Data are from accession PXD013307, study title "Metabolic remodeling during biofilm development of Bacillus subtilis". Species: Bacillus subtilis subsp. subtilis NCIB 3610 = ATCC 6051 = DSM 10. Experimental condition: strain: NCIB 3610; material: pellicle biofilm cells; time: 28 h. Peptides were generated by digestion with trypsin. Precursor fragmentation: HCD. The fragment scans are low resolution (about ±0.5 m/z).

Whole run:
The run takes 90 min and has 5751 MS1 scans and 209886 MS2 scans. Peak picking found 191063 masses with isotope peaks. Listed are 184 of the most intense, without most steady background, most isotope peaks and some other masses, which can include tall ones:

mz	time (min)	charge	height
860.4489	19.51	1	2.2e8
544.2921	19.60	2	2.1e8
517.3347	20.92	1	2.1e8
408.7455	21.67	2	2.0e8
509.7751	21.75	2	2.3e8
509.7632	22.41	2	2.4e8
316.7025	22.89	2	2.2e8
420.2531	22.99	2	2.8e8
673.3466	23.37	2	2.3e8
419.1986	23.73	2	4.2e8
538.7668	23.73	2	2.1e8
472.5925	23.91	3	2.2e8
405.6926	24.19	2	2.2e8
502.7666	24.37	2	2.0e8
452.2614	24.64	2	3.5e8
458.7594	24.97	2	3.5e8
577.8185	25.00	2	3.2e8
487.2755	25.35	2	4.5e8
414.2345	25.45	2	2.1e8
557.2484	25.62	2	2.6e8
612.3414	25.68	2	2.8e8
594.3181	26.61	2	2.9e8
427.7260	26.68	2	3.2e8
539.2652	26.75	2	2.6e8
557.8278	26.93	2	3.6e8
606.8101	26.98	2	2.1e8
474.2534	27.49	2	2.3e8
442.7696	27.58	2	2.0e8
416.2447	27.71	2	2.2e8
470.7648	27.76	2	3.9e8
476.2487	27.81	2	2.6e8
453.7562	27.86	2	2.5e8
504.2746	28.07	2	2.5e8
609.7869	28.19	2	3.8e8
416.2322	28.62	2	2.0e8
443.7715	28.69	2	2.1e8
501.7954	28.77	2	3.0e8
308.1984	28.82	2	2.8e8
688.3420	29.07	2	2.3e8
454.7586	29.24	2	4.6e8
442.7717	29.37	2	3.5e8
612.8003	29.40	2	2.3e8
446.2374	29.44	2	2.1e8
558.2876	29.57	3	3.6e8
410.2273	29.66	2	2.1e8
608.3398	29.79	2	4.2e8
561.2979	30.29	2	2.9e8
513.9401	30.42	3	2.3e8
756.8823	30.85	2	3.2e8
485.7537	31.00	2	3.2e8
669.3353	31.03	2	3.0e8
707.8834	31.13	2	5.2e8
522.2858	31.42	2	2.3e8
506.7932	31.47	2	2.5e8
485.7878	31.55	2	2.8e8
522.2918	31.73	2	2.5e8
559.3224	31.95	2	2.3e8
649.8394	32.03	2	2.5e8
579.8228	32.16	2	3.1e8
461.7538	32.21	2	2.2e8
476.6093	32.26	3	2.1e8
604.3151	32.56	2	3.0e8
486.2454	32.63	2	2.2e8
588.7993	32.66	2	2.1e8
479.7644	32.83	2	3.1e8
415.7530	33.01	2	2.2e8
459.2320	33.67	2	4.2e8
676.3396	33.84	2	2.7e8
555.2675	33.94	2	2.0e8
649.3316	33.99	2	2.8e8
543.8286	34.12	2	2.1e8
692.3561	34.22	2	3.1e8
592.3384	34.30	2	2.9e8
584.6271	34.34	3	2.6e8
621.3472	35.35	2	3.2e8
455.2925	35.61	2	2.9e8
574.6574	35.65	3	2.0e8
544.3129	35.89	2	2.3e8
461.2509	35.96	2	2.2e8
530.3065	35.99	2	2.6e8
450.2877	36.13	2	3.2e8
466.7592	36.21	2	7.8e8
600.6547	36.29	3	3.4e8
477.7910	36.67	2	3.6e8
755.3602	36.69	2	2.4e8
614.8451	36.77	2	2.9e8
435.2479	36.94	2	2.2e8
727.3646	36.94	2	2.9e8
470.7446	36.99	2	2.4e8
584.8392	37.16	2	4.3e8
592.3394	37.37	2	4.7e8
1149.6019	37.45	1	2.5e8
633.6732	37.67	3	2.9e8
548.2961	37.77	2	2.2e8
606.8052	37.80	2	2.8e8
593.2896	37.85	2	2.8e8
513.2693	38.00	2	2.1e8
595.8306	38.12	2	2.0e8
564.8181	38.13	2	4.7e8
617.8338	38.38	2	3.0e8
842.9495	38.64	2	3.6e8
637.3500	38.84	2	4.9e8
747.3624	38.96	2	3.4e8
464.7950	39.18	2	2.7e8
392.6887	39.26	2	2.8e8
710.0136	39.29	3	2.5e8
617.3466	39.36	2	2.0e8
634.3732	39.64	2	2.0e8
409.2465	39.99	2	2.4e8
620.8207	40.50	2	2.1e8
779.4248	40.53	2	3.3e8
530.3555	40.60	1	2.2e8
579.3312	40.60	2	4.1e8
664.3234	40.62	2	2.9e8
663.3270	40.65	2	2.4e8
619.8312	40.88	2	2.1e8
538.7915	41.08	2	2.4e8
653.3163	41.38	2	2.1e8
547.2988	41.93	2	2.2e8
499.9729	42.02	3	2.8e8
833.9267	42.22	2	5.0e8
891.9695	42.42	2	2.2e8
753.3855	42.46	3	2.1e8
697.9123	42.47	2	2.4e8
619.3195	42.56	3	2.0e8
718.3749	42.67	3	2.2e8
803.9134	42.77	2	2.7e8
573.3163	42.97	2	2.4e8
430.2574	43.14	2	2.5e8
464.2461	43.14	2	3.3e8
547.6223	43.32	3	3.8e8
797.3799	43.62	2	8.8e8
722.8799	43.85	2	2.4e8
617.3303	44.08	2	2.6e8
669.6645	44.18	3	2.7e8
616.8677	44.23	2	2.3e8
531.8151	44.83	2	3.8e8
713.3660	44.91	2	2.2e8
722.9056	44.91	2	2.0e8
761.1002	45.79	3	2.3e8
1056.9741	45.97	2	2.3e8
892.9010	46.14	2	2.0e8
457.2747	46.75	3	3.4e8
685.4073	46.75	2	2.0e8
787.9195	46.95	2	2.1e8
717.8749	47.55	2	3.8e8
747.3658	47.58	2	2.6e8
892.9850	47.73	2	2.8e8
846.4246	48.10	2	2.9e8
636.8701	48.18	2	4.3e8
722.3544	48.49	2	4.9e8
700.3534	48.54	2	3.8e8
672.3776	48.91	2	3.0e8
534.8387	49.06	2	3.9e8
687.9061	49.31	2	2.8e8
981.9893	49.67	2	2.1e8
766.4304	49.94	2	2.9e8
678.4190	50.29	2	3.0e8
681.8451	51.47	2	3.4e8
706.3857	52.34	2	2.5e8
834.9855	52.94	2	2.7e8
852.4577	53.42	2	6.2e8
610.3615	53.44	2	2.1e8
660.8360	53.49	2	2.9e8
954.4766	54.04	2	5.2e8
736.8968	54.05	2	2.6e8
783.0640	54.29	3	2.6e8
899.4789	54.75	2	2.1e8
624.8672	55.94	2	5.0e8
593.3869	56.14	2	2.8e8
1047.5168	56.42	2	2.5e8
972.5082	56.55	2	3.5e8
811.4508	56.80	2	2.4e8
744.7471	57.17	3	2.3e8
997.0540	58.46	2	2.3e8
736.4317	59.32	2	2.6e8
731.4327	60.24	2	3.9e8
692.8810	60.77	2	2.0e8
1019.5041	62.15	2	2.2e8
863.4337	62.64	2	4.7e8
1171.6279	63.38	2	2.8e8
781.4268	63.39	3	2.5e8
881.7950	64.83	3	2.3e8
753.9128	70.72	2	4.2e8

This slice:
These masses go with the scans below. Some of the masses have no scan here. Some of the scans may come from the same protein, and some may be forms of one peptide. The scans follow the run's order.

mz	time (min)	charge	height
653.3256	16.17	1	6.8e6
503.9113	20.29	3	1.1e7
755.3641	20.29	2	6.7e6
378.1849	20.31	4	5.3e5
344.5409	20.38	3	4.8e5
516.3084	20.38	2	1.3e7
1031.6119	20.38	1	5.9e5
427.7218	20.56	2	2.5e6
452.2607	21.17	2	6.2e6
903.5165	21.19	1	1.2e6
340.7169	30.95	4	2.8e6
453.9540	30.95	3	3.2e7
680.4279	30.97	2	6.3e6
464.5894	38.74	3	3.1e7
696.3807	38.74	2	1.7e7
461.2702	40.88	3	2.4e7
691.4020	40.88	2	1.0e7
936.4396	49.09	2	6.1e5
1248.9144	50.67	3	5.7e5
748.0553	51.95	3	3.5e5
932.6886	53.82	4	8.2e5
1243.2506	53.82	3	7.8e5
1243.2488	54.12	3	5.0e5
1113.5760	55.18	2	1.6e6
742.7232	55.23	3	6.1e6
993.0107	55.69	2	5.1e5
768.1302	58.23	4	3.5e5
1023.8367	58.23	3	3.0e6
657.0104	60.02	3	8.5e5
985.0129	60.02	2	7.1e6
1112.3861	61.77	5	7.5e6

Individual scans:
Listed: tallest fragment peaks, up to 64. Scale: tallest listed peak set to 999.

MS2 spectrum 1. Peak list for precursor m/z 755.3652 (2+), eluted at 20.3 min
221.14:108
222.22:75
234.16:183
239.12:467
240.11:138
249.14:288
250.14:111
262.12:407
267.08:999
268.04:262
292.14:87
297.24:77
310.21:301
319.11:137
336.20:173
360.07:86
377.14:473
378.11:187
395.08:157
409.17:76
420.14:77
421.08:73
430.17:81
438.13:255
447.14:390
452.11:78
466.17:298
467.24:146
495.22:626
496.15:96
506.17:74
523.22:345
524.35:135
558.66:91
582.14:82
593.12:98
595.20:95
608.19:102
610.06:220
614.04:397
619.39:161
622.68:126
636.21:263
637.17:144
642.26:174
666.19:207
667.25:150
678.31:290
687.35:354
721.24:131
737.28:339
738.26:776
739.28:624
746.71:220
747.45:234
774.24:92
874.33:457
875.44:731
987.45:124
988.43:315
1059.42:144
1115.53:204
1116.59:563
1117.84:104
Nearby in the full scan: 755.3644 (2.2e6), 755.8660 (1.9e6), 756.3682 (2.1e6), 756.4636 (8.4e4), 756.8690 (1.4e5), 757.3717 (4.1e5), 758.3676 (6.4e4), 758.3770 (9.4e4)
Shortlist:
  HEQGAIHAAEGYAR (very strong, 99%)
Peak assignments: 267.08 = b2, 495.22 = a5, 377.14 = b3-H2O, 239.12 = a2, 874.33 = y8, 523.22 = b5, 737.28 = y7, 466.17 = y4, 636.21 = b6, 666.19 = y6, 1115.53 = y11, 395.08 = b3, 637.17 = b6 13C, 524.35 = b5 13C, 987.45 = y9, 608.19 = a6, 595.20 = y5, 452.11 = b4, 409.17 = y3, 506.17 = b5-NH3

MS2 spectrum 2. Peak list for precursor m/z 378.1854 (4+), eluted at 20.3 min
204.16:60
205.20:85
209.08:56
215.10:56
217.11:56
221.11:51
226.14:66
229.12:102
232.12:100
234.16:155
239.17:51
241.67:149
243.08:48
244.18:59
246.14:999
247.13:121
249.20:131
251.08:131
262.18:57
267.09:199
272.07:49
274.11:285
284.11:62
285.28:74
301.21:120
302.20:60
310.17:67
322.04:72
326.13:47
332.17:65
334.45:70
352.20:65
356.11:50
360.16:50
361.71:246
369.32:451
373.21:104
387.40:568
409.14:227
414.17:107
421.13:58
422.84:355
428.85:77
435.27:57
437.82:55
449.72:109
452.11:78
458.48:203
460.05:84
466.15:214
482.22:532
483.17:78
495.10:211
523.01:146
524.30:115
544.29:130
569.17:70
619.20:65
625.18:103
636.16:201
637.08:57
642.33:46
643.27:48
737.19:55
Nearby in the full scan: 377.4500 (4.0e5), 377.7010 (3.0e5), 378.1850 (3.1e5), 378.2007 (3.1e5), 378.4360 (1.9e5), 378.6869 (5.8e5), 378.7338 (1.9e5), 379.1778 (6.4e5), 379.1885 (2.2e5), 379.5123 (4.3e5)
The same neutral mass as scan 1, in a different charge state and at about the same time. The peaks in common include that scan's b2, b4, b6, y3, y4 and y7.
Shortlist:
  HEQGAIHAAEGYAR (very strong, 99%)
Peak assignments: 246.14 = y2, 387.40 = b7²⁺, 369.32 = y7²⁺, 422.84 = b8²⁺, 409.14 = y3, 466.15 = y4, 458.48 = b9²⁺ or y13³⁺, 636.16 = b6, 267.09 = b2, 523.01 = b5 or b10²⁺, 229.12 = y2-NH3, 205.20 = y3²⁺, 452.11 = b4, 637.08 = b6 13C, 437.82 = y8²⁺, 737.19 = y7

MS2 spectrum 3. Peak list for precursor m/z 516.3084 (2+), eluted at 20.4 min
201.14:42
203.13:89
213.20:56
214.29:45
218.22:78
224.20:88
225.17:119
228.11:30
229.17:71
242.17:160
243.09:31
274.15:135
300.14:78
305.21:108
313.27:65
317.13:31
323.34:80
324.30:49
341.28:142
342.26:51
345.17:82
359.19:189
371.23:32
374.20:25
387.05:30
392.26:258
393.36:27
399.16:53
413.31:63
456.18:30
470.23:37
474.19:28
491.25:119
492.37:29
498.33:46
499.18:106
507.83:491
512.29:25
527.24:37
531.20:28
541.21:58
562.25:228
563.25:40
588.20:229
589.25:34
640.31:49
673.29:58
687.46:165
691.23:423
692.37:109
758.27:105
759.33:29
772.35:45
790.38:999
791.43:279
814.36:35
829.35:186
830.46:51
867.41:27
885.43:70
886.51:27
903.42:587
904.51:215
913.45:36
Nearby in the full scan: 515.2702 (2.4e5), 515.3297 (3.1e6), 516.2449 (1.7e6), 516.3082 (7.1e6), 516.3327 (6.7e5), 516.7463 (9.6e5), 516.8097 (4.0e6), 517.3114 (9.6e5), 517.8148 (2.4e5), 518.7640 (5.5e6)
Shortlist:
  KLVEAVSSAK (very strong, 99%)
Peak assignments: 790.38 = y8, 903.42 = y9, 691.23 = y7, 791.43 = y8 13C, 392.26 = y4, 562.25 = y6, 904.51 = y9 13C, 242.17 = b2, 341.28 = b3, 225.17 = b2-NH3, 491.25 = y5, 692.37 = y7 13C, 305.21 = y3, 224.20 = b2-H2O, 323.34 = b3-H2O, 218.22 = y2, 313.27 = a3, 541.21 = b5, 673.29 = y7-H2O, 640.31 = b6, 772.35 = y8-H2O, 201.14 = y2-NH3, 563.25 = y6 13C, 470.23 = b4, 814.36 = b8, 492.37 = y5 13C, 474.19 = y5-NH3, 393.36 = y4 13C, 867.41 = b9-H2O, 374.20 = y4-H2O

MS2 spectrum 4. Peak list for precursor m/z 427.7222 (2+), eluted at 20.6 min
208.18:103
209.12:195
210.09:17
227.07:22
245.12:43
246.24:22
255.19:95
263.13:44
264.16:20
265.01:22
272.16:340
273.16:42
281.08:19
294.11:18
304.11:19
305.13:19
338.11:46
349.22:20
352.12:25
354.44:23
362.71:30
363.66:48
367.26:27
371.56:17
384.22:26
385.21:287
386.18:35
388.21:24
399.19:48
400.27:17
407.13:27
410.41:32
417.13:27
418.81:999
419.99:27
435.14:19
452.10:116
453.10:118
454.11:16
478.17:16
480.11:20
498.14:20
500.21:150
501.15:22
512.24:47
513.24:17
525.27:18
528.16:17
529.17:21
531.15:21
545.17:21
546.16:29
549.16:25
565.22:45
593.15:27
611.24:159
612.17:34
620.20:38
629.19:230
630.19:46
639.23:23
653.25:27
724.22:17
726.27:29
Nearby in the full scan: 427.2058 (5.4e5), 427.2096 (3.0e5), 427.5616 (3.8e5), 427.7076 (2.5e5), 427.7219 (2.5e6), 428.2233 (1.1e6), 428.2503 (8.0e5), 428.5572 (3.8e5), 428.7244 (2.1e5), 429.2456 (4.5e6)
Shortlist:
  QPEDLPR (strong, 95%)
Peak assignments: 418.81 = p-H2O²⁺, 272.16 = y2, 385.21 = y3, 629.19 = y5, 209.12 = b2-NH3, 611.24 = y5-H2O, 500.21 = y4, 453.10 = b4-NH3, 452.10 = b4-H2O, 208.18 = b2-H2O, 255.19 = y2-NH3, 338.11 = b3-NH3, 630.19 = y5 13C, 565.22 = b5-H2O, 386.18 = y3 13C, 726.27 = y6, 367.26 = y3-H2O, 501.15 = y4 13C, 454.11 = b4-NH3 13C

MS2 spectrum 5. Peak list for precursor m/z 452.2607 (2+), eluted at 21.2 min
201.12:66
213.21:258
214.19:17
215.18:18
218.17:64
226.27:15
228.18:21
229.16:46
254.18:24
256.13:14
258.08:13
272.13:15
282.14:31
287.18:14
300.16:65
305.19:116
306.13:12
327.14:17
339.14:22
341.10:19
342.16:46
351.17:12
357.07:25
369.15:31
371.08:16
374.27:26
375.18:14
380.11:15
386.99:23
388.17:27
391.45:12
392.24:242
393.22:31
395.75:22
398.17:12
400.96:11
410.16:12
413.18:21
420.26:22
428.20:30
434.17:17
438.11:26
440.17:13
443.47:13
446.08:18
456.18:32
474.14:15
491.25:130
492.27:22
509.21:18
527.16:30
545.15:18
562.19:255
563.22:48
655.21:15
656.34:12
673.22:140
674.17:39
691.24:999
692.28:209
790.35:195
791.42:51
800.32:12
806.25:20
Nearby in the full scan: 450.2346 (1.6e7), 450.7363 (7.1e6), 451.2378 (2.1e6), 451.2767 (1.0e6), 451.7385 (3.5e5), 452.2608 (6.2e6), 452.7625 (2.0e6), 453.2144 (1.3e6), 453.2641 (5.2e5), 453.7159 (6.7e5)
Against scan 3, the neutral mass is about 128.10 Da lighter. Shared peaks include that scan's y2, y3, y4, y5, y6, y7 and y8. Moved by the same mass: that scan's b3 to 213.21 (b2 here), b4 to 342.16 (b3 here), b5 to 413.18 (b4 here).
Shortlist:
  LVEAVSSAK (very strong, 99%)
Peak assignments: 691.24 = y7, 213.21 = b2, 562.19 = y6, 392.24 = y4, 692.28 = y7 13C, 790.35 = y8, 673.22 = y7-H2O, 491.25 = y5, 305.19 = y3, 201.12 = y2-NH3, 218.17 = y2, 791.42 = y8 13C, 563.22 = y6 13C, 342.16 = b3, 674.17 = y7-H2O 13C, 393.22 = y4 13C, 374.27 = y4-H2O, 395.75 = y8²⁺, 492.27 = y5 13C, 413.18 = b4

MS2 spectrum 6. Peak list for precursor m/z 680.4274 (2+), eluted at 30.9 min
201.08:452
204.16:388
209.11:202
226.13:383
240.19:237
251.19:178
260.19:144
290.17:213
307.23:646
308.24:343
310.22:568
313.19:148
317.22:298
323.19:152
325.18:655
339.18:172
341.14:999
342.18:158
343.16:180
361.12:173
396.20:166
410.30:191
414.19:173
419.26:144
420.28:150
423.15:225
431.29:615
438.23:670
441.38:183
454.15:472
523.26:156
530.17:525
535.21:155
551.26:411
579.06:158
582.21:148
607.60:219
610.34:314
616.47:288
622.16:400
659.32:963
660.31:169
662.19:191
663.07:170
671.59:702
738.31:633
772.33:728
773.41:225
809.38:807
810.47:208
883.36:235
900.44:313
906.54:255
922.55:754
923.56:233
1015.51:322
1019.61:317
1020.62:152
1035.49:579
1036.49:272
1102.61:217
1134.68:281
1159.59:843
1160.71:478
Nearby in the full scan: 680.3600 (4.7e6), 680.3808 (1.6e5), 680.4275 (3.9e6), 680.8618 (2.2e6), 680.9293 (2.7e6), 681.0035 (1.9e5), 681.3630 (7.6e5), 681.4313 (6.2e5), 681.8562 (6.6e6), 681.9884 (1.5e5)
Shortlist:
  KPVILAGAGVLHGK (very strong, 99%)
Peak assignments: 341.14 = y3, 809.38 = y9, 922.55 = y10, 671.59 = p-H2O²⁺, 438.23 = b4, 325.18 = b3, 307.23 = b3-H2O, 738.31 = y8, 1035.49 = y11, 454.15 = y4, 551.26 = b5, 204.16 = y2, 226.13 = b2, 1019.61 = b11, 610.34 = y6, 616.47 = y13²⁺, 1134.68 = y12, 1036.49 = y11 13C, 906.54 = b10, 923.56 = y10 13C, 810.47 = y9 13C, 209.11 = b2-NH3, 410.30 = a4, 523.26 = a5, 535.21 = y5-H2O, 323.19 = y3-H2O, 1020.62 = b11 13C, 420.28 = b4-H2O

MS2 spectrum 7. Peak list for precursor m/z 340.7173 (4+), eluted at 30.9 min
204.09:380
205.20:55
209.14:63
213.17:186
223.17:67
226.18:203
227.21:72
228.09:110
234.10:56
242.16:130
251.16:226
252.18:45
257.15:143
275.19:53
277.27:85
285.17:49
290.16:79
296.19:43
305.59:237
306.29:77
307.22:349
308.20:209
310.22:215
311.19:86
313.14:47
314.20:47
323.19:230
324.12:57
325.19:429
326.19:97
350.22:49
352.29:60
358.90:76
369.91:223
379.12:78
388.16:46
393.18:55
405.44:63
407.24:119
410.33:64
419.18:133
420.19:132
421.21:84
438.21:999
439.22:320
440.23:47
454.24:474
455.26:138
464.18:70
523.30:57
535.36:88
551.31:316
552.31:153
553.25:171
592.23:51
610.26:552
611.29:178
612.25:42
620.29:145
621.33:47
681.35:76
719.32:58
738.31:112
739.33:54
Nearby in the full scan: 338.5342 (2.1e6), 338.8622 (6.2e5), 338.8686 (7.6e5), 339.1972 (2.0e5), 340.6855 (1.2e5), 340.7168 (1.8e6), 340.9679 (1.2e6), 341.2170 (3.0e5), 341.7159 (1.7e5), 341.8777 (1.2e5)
Same neutral mass as scan 6, in a different charge state and at about the same time. The peaks in common include scan 6's b2, b3, b4, b5, y2, y4, y6 and y8.
Shortlist:
  KPVILAGAGVLHGK (very strong, 99%)
Peak assignments: 438.21 = b4, 610.26 = y6, 454.24 = y4, 325.19 = b3, 204.09 = y2, 307.22 = b3-H2O, 439.22 = b4 13C, 551.31 = b5, 305.59 = y6²⁺, 369.91 = y8²⁺, 226.18 = b2, 611.29 = y6 13C, 553.25 = y5, 552.31 = b5 13C, 455.26 = y4 13C, 738.31 = y8, 228.09 = y7³⁺ or y4²⁺, 277.27 = y5²⁺, 681.35 = y7, 739.33 = y8 13C

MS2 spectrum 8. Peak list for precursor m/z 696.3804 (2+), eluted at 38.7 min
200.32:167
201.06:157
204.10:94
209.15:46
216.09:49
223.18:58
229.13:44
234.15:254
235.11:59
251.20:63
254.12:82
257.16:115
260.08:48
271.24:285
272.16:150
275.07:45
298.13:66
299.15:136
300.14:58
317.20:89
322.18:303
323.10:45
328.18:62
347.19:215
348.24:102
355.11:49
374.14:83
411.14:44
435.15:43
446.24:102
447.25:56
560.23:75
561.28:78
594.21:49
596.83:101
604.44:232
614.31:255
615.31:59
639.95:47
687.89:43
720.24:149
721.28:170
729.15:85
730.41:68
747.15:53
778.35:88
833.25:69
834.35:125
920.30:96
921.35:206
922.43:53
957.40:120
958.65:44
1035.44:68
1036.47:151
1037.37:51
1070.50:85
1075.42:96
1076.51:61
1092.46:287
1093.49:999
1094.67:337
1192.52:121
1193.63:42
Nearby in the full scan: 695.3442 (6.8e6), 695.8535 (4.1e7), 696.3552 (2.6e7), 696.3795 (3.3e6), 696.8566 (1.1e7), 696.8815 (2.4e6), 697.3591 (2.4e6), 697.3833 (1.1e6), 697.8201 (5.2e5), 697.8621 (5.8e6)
Shortlist:
  IAHIDIDPAEIGK (very strong, 99%)
Peak assignments: 322.18 = b3, 614.31 = y6, 604.44 = y11²⁺, 299.15 = y3-H2O, 957.40 = y9, 446.24 = y4, 1075.42 = b10, 204.10 = y2, 317.20 = y3, 778.35 = b7, 1070.50 = y10, 1076.51 = b10 13C, 615.31 = y6 13C, 639.95 = y12²⁺, 435.15 = b4

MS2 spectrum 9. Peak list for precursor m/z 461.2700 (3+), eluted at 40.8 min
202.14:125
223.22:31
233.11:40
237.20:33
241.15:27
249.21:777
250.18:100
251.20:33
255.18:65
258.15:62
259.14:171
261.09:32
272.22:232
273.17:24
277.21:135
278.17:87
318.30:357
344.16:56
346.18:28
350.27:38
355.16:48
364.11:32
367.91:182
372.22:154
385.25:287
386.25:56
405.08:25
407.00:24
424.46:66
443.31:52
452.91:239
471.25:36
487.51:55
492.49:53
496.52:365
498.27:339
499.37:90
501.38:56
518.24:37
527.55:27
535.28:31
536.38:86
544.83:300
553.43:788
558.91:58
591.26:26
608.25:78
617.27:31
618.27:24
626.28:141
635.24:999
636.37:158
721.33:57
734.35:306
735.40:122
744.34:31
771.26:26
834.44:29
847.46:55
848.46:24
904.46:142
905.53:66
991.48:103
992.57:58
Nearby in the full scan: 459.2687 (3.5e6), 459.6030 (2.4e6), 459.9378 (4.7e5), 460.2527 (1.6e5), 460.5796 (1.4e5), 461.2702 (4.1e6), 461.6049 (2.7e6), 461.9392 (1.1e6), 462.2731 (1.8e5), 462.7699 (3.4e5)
Shortlist:
  LYNSGLVHILPR (very strong, 99%)
Peak assignments: 635.24 = y5, 553.43 = y10²⁺, 249.21 = a2, 496.52 = y9²⁺, 318.30 = y5²⁺, 498.27 = y4, 734.35 = y6, 385.25 = y3, 452.91 = y8²⁺, 272.22 = y2, 367.91 = y6²⁺, 259.14 = b2-H2O, 636.37 = y5 13C, 904.46 = y8, 626.28 = y11-NH3²⁺ or y11-H2O²⁺, 277.21 = b2, 735.40 = y6 13C, 991.48 = y9, 905.53 = y8 13C, 992.57 = y9 13C, 386.25 = y3 13C, 847.46 = y7, 518.24 = b5-NH3, 535.28 = b5, 617.27 = y5-H2O, 848.46 = y7 13C

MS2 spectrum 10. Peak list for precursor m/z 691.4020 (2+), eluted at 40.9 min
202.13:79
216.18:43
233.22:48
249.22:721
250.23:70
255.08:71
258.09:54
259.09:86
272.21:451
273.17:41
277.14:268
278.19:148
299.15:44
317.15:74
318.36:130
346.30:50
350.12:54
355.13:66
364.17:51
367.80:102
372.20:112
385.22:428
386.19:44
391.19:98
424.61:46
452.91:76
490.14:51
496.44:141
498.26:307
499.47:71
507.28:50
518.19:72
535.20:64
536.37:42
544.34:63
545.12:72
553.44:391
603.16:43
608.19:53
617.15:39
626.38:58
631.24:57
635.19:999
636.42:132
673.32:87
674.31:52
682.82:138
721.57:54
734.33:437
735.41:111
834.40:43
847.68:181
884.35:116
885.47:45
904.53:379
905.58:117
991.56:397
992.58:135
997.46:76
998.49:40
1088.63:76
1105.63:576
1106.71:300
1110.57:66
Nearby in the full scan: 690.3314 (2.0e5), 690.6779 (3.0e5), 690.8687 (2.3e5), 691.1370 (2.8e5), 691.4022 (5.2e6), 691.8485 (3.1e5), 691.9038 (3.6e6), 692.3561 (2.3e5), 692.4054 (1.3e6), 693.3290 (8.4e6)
The same neutral mass as scan 9, at another charge and at about the same time. Recurring here: scan 9's y6, y6²⁺, y7, y8, y8²⁺, y9, y9²⁺ and y10²⁺.
Shortlist:
  LYNSGLVHILPR (very strong, 99%)
Peak assignments: 635.19 = y5 or y11²⁺, 249.22 = a2, 1105.63 = y10, 272.21 = y2, 734.33 = y6, 385.22 = y3, 991.56 = y9, 553.44 = y10²⁺, 904.53 = y8, 498.26 = y4, 1106.71 = y10 13C, 277.14 = b2, 847.68 = y7, 496.44 = y9²⁺, 992.58 = y9 13C, 905.58 = y8 13C, 884.35 = b8, 735.41 = y6 13C, 367.80 = y6²⁺, 391.19 = b3, 259.09 = b2-H2O, 1088.63 = y10-NH3, 997.46 = b9, 452.91 = y8²⁺, 518.19 = b5-NH3, 255.08 = y2-NH3, 1110.57 = b10, 535.20 = b5, 631.24 = b6-NH3, 507.28 = a5, 885.47 = b8 13C, 386.19 = y3 13C, 998.49 = b9 13C

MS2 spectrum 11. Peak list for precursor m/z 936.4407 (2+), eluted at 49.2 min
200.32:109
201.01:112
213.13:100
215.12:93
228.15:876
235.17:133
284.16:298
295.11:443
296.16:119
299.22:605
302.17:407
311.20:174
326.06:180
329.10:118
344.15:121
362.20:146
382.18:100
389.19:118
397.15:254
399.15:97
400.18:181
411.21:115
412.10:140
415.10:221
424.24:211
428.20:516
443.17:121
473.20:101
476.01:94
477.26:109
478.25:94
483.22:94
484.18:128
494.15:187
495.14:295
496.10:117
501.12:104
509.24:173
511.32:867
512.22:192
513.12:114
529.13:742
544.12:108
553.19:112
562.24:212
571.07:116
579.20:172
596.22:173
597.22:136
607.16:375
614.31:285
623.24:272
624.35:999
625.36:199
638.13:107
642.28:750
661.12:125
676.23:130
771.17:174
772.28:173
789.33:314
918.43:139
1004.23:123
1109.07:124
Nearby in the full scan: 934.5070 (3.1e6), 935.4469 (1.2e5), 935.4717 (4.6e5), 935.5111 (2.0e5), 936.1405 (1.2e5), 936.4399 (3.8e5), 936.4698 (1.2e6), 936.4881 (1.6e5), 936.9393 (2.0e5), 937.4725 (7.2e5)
Shortlist: no peptide assigned

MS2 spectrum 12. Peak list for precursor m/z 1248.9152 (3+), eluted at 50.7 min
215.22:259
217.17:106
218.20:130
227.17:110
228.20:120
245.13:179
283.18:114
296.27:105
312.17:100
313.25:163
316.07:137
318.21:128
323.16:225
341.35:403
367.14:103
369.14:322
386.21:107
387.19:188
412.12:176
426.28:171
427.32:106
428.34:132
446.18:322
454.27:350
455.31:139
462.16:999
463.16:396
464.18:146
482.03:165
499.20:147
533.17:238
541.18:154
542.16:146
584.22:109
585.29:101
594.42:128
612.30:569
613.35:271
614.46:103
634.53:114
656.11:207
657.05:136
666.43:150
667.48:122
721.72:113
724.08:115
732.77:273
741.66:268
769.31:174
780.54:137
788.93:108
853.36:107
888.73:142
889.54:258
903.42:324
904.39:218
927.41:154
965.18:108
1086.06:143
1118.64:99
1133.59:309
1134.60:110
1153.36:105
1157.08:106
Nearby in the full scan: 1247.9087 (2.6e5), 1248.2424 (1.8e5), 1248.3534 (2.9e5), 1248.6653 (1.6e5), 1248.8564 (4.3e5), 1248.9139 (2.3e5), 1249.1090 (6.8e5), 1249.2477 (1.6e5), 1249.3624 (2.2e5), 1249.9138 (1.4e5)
Shortlist:
  DVATIEGEFSYDHEM(+15.99)NLPGYQPTTEPNYLQIR with an M+1 precursor (very weak, 25%)
Peak assignments: 903.42 = y7, 369.14 = b4-H2O, 1133.59 = y9, 732.77 = b13²⁺, 215.22 = b2, 904.39 = y7 13C, 387.19 = b4, 666.43 = y11²⁺, 1134.60 = y9 13C

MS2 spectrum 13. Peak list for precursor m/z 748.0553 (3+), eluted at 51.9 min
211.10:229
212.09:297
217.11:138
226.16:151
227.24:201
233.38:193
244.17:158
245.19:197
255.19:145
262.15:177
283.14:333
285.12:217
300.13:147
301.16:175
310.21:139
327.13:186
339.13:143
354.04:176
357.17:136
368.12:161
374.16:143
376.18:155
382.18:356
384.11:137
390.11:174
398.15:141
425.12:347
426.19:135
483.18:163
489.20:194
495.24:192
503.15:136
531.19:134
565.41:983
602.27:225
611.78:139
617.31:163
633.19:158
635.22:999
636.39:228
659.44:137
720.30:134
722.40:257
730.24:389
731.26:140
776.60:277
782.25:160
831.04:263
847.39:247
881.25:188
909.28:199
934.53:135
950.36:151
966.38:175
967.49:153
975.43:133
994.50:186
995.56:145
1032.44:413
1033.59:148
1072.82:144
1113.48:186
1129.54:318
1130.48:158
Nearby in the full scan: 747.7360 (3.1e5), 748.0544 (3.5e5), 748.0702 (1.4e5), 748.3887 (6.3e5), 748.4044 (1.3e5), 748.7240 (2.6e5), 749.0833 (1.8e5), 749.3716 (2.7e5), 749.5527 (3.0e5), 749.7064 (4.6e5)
Shortlist:
  EKVEM(+15.99)IFGYPGGAVLPIYDK (very strong, 99%)
Peak assignments: 635.22 = y5, 565.41 = y11²⁺, 1032.44 = y10, 425.12 = y3, 1129.54 = y11, 847.39 = y7, 636.39 = y5 13C, 1113.48 = b9, 262.15 = y2, 1130.48 = y11 13C, 633.19 = b5, 950.36 = b8, 1033.59 = y10 13C, 339.13 = b3-H2O, 357.17 = b3, 426.19 = y3 13C, 975.43 = y9

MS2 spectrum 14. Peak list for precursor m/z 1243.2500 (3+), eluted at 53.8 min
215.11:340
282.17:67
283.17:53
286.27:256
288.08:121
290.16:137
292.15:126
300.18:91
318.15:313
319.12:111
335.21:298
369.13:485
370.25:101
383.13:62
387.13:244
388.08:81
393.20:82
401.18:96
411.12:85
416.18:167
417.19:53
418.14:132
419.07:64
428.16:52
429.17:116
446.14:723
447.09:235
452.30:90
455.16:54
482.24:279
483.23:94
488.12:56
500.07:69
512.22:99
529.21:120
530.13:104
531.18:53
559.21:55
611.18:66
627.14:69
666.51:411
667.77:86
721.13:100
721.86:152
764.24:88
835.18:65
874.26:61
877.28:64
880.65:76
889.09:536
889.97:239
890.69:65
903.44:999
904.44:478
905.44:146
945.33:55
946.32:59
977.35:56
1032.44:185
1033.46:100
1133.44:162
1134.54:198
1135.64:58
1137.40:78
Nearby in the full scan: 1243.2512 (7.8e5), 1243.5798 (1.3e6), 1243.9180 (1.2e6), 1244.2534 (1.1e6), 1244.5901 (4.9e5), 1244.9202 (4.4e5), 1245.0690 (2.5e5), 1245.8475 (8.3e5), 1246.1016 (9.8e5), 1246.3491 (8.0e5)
Shortlist:
  DVATIEGEFSYDHEMNLPGYQPTTEPNYLQIR (strong, 90%)
Peak assignments: 903.44 = y7, 889.09 = y15²⁺, 369.13 = b4-H2O, 904.44 = y7 13C, 666.51 = y11²⁺, 215.11 = b2, 387.13 = b4, 1032.44 = y8, 416.18 = y3, 1133.44 = y9, 288.08 = y2, 529.21 = y4, 370.25 = b4-H2O 13C, 1033.46 = y8 13C, 512.22 = y4-NH3, 452.30 = y7²⁺, 388.08 = b4 13C, 500.07 = b5, 611.18 = b6-H2O, 417.19 = y3 13C

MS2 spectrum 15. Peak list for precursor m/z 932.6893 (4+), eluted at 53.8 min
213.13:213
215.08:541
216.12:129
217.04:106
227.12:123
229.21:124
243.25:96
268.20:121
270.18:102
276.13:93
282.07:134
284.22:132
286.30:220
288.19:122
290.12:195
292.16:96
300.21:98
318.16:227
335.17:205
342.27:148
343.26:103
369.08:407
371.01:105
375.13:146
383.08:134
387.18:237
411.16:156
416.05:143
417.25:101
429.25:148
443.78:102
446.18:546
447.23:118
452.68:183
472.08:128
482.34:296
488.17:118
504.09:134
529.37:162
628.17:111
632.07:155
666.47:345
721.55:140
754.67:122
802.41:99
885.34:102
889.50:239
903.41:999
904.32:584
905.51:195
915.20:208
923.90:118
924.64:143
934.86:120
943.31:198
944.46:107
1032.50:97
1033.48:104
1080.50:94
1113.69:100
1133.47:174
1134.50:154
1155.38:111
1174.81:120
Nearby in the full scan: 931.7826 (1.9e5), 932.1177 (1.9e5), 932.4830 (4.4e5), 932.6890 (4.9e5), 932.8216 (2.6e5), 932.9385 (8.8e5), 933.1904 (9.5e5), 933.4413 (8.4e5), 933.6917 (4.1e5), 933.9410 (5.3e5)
Same neutral mass as scan 14, at another charge and at about the same time. The peaks in common include that scan's b4, y2, y3, y4, y7, y8, y9 and y11²⁺.
Shortlist:
  DVATIEGEFSYDHEMNLPGYQPTTEPNYLQIR (strong, 90%)
Peak assignments: 903.41 = y7, 904.32 = y7 13C, 215.08 = b2, 369.08 = b4-H2O, 666.47 = y11²⁺, 387.18 = b4, 286.30 = b3, 1133.47 = y9, 529.37 = y4, 1134.50 = y9 13C, 416.05 = y3, 288.19 = y2, 268.20 = b3-H2O, 270.18 = y2-H2O, 1032.50 = y8

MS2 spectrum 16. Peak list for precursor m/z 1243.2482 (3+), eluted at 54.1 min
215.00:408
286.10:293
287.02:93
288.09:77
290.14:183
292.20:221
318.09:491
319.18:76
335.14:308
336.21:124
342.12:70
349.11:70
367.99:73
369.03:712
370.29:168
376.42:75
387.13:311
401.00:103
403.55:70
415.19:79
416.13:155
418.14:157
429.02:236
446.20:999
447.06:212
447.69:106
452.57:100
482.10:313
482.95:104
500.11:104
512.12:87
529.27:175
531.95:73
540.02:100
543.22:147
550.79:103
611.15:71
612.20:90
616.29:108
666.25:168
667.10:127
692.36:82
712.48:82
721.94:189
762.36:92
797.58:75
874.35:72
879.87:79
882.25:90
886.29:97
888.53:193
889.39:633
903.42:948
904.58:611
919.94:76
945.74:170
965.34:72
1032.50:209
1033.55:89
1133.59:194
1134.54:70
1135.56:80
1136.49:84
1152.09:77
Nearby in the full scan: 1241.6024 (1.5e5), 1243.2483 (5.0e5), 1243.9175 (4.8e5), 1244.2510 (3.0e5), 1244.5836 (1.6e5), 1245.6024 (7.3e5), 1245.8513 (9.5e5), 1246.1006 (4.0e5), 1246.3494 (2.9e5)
Same neutral mass as scan 15, in a different charge state and at about the same time. Shared peaks include scan 15's b3, b4, y3, y4, y7, y8, y9 and y11²⁺.
Shortlist:
  DVATIEGEFSYDHEMNLPGYQPTTEPNYLQIR (very strong, 99%)
Peak assignments: 903.42 = y7, 369.03 = b4-H2O, 889.39 = y15²⁺, 904.58 = y7 13C, 215.00 = b2, 482.10 = b5-H2O or b9²⁺, 387.13 = b4, 286.10 = b3, 1032.50 = y8, 1133.59 = y9, 529.27 = y4, 945.74 = y16²⁺, 666.25 = y11²⁺, 416.13 = y3, 500.11 = b5, 1033.55 = y8 13C, 692.36 = y5, 919.94 = b16²⁺, 611.15 = b6-H2O, 1134.54 = y9 13C

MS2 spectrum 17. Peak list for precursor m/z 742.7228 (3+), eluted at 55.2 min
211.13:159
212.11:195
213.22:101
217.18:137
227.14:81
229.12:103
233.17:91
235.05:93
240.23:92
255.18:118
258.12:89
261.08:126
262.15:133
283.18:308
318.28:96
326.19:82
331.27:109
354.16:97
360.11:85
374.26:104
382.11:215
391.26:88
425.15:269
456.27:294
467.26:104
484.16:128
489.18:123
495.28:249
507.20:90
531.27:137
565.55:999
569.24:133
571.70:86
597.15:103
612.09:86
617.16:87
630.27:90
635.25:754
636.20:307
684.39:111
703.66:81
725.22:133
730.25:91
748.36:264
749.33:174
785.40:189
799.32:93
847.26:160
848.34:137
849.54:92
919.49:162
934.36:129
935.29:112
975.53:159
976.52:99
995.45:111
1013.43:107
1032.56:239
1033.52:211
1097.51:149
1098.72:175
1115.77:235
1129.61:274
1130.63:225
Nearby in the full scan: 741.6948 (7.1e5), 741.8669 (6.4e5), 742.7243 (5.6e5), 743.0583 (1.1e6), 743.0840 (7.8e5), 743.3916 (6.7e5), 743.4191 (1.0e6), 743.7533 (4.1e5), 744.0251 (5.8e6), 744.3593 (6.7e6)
Compared with scan 13, this peptide measures about 16.00 Da lighter. The peaks in common include that scan's y2, y3, y5, y9, y10, y11 and y11²⁺. Moved by the same mass: that scan's b5 to 617.16, b8 to 934.36, b9 to 1097.51.
Shortlist:
  EKVEMIFGYPGGAVLPIYDK (very strong, 99%)
Peak assignments: 565.55 = y11²⁺, 635.25 = y5, 636.20 = y5 13C, 1129.61 = y11, 425.15 = y3, 748.36 = y6, 1032.56 = y10, 1130.63 = y11 13C, 975.53 = y9, 1097.51 = b9, 262.15 = y2, 934.36 = b8, 976.52 = y9 13C, 318.28 = y5²⁺, 730.25 = b6, 258.12 = b2, 617.16 = b5

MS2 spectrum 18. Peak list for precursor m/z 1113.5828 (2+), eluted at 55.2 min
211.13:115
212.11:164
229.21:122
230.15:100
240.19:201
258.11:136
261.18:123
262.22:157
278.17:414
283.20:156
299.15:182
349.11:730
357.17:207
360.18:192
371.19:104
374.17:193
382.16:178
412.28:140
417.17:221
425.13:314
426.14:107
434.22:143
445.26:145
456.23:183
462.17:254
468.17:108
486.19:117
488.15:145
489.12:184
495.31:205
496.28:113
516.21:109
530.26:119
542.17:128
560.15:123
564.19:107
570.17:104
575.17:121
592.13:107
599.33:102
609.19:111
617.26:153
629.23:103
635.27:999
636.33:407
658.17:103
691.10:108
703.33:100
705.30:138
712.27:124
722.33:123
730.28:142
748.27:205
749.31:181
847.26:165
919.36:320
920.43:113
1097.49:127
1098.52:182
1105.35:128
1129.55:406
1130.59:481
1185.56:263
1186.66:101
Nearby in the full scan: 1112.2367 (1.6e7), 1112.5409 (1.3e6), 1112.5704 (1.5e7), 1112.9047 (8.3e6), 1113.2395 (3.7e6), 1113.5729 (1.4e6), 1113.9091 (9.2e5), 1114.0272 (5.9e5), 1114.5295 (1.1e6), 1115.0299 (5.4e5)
The same neutral mass as scan 17, in a different charge state and at about the same time. Recurring here: scan 17's b5, b6, b9, y2, y3, y5, y6 and y11.
Shortlist:
  EKVEMIFGYPGGAVLPIYDK (very strong, 99%)
Peak assignments: 635.27 = y5, 636.33 = y5 13C, 1129.55 = y11, 425.13 = y3, 357.17 = b3, 748.27 = y6, 262.22 = y2, 617.26 = b5, 730.28 = b6, 258.11 = b2, 1097.49 = b9, 712.27 = b6-H2O, 486.19 = b4, 468.17 = b4-H2O, 426.14 = y3 13C

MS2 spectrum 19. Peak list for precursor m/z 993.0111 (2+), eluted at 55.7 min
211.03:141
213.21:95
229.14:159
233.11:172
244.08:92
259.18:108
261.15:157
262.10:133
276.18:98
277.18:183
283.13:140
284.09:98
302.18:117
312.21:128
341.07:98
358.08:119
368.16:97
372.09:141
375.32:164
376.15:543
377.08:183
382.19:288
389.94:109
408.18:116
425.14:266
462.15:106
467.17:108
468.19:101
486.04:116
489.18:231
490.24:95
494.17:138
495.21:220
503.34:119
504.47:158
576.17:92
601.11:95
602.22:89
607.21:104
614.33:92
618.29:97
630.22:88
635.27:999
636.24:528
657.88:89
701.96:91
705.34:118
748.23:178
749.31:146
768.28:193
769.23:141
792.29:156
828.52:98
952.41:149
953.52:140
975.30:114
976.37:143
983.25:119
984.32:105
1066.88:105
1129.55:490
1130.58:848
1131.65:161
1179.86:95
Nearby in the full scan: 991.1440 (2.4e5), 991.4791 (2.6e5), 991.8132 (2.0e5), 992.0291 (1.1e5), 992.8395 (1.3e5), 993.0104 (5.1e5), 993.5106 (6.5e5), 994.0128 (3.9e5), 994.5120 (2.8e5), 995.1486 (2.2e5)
Against scan 13, this peptide measures about 257.14 Da lighter. Recurring here: that scan's y2, y3, y5 and y11. Shifted by that mass: scan 13's b5 to 376.15 (b3 here).
Shortlist:
  VEM(+15.99)IFGYPGGAVLPIYDK (very strong, 99%)
Peak assignments: 635.27 = y5, 376.15 = b3, 1129.55 = y11, 425.14 = y3, 489.18 = b4, 377.08 = b3 13C, 748.23 = y6, 229.14 = b2, 211.03 = b2-H2O, 262.10 = y2, 358.08 = b3-H2O, 618.29 = y5-NH3 or b5-H2O, 490.24 = b4 13C, 244.08 = y2-H2O

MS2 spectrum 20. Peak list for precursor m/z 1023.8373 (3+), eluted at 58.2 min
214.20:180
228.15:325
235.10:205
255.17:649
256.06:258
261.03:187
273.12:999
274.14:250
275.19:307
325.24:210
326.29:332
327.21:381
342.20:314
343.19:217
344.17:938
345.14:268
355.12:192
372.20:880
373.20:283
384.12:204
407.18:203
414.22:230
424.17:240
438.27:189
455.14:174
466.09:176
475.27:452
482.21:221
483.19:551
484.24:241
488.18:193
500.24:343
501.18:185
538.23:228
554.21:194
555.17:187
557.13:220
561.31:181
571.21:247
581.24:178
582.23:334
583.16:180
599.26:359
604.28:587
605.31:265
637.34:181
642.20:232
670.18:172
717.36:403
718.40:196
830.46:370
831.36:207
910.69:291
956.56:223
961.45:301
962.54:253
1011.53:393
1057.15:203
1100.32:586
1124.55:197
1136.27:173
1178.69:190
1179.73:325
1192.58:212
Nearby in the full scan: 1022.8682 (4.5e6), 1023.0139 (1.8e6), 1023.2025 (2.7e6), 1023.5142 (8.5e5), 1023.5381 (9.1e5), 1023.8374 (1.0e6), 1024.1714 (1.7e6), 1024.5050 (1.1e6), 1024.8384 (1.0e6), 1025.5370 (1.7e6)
Shortlist:
  GTNVQVDSASAEC(+57.02)TQTMSGALMLIESLKK (strong, 90%)
Peak assignments: 273.12 = b3, 372.20 = b4, 604.28 = y5, 483.19 = b5-NH3, 475.27 = y4, 717.36 = y6, 830.46 = y7, 599.26 = b6, 500.24 = b5, 582.23 = b6-NH3, 275.19 = y2, 961.45 = y8, 373.20 = b4 13C, 605.31 = y5 13C, 484.24 = b5-NH3 13C, 482.21 = b5-H2O, 831.36 = y7 13C, 718.40 = y6 13C, 355.12 = b4-NH3, 1178.69 = y22²⁺, 581.24 = b6-H2O

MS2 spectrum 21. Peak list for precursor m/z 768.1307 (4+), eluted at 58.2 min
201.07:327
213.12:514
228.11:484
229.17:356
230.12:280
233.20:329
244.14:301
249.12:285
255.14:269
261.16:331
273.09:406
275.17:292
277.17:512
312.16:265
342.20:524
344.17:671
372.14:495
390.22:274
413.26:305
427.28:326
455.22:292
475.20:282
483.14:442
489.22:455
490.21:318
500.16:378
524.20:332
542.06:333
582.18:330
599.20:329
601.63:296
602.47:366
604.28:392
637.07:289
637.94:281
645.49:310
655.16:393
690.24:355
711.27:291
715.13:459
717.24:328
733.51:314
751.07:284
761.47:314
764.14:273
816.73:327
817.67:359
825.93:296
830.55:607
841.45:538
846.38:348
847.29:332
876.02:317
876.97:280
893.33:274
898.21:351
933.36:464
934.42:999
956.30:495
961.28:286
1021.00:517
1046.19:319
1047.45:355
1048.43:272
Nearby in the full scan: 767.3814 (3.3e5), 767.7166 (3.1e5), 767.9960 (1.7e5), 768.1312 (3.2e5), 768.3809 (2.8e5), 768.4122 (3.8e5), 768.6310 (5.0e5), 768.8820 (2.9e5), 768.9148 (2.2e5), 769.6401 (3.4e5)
Same neutral mass as scan 20, in a different charge state and at about the same time. Recurring here: scan 20's b3, b4, b5, b6, y2, y4, y5 and y7.
Shortlist:
  GTNVQVDSASAEC(+57.02)TQTMSGALMLIESLKK (very strong, 99%)
Peak assignments: 934.42 = b18²⁺, 830.55 = y7, 1021.00 = y18²⁺, 372.14 = b4, 956.30 = y17²⁺, 933.36 = y26³⁺, 273.09 = b3, 604.28 = y5, 500.16 = b5, 599.20 = b6, 876.02 = y16²⁺, 761.47 = y14²⁺, 275.17 = y2, 711.27 = b14²⁺ or y13²⁺, 475.20 = y4, 255.14 = b3-H2O

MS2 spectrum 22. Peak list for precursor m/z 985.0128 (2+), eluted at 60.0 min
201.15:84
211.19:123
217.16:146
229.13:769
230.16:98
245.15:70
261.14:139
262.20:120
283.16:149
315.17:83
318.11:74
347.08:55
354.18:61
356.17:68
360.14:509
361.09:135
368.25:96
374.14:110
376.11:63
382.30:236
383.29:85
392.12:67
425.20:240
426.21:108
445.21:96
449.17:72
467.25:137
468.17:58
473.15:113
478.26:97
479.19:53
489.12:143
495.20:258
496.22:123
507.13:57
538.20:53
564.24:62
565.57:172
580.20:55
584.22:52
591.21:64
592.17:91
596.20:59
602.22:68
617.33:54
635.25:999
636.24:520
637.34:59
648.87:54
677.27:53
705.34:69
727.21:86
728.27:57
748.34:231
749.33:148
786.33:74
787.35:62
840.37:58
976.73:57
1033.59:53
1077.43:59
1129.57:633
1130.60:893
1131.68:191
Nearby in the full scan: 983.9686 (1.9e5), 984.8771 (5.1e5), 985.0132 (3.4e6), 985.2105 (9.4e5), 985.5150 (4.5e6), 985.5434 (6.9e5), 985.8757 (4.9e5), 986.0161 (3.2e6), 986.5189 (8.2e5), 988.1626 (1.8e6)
Relative to scan 19, this peptide measures about 16.00 Da lighter. Recurring here: that scan's b2, y3, y5, y6 and y11. Shifted by that mass: that scan's b3 to 360.14, b4 to 473.15.
Shortlist:
  VEMIFGYPGGAVLPIYDK (very strong, 99%)
Peak assignments: 635.25 = y5, 229.13 = b2, 1129.57 = y11, 636.24 = y5 13C, 360.14 = b3, 425.20 = y3, 748.34 = y6, 565.57 = y11²⁺, 361.09 = b3 13C, 211.19 = b2-H2O, 473.15 = b4, 445.21 = a4, 201.15 = a2, 245.15 = y2-NH3, 602.22 = b5-H2O, 840.37 = b7, 617.33 = y5-H2O, 538.20 = y4, 677.27 = b6, 1033.59 = b10-H2O

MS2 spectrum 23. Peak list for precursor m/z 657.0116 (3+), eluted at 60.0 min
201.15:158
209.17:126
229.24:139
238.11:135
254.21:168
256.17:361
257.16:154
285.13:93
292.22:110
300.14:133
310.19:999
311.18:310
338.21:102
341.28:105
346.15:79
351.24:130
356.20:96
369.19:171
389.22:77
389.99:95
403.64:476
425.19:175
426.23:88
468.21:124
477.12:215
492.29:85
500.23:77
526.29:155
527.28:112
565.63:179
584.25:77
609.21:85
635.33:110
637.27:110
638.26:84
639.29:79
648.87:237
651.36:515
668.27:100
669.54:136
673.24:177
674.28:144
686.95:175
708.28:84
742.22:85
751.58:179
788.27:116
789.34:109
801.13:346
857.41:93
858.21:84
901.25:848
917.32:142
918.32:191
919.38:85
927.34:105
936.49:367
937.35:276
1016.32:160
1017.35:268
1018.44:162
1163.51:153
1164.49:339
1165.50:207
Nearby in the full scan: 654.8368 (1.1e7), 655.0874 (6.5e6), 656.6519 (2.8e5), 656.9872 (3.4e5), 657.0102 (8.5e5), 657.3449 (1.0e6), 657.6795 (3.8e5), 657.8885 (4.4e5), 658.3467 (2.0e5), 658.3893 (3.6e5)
Same neutral mass as scan 22, in a different charge state and at about the same time. The peaks in common include that scan's y3, y5 and y11²⁺.
Shortlist:
  VEMIFGYPGGAVLPIYDK (strong, 90%)
Peak assignments: 651.36 = p-H2O³⁺, 918.32 = y8, 565.63 = y11²⁺, 425.19 = y3, 526.29 = b10²⁺, 635.33 = y5

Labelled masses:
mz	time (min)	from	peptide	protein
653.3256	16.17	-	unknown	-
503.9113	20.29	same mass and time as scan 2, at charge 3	HEQGAIHAAEGYAR	ilvB
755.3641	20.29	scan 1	HEQGAIHAAEGYAR	ilvB
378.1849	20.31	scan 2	HEQGAIHAAEGYAR	ilvB
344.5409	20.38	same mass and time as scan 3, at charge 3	KLVEAVSSAK	ilvB
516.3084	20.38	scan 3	KLVEAVSSAK	ilvB
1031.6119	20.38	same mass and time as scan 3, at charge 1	KLVEAVSSAK	ilvB
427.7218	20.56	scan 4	QPEDLPR	ilvB
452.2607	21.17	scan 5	LVEAVSSAK	ilvB
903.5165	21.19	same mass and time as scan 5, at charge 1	LVEAVSSAK	ilvB
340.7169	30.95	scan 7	KPVILAGAGVLHGK	ilvB
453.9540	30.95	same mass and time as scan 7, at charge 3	KPVILAGAGVLHGK	ilvB
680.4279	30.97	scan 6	KPVILAGAGVLHGK	ilvB
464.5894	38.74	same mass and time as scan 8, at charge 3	IAHIDIDPAEIGK	ilvB
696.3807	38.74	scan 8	IAHIDIDPAEIGK	ilvB
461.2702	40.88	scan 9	LYNSGLVHILPR	ilvB
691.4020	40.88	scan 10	LYNSGLVHILPR	ilvB
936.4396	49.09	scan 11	unknown	-
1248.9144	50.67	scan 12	DVATIEGEFSYDHEM(+15.99)NLPGYQPTTEPNYLQIR with an M+1 precursor (only a guess)	ilvB, if the peptide is right
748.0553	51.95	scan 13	EKVEM(+15.99)IFGYPGGAVLPIYDK	ilvB
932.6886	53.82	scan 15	DVATIEGEFSYDHEMNLPGYQPTTEPNYLQIR	ilvB
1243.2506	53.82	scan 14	DVATIEGEFSYDHEMNLPGYQPTTEPNYLQIR	ilvB
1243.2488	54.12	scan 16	DVATIEGEFSYDHEMNLPGYQPTTEPNYLQIR	ilvB
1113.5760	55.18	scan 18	EKVEMIFGYPGGAVLPIYDK	ilvB
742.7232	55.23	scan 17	EKVEMIFGYPGGAVLPIYDK	ilvB
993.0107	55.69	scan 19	VEM(+15.99)IFGYPGGAVLPIYDK	ilvB
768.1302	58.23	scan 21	GTNVQVDSASAEC(+57.02)TQTMSGALMLIESLKK	ilvB
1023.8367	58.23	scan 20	GTNVQVDSASAEC(+57.02)TQTMSGALMLIESLKK	ilvB
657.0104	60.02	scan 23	VEMIFGYPGGAVLPIYDK	ilvB
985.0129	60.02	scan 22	VEMIFGYPGGAVLPIYDK	ilvB
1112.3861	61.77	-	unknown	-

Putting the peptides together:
- Scans 1, 2, 3, 4, 5, 6, 7, 8, 9, 10, 13, 14, 15, 16, 17, 18, 19, 20, 21, 22 and 23: 11 peptides of Acetolactate synthase large subunit (ilvB, P37251). These scans cover residues 2-76, 147-153, 177-232 and 311-323 of its 574 residues. Scan 12 may belong here too.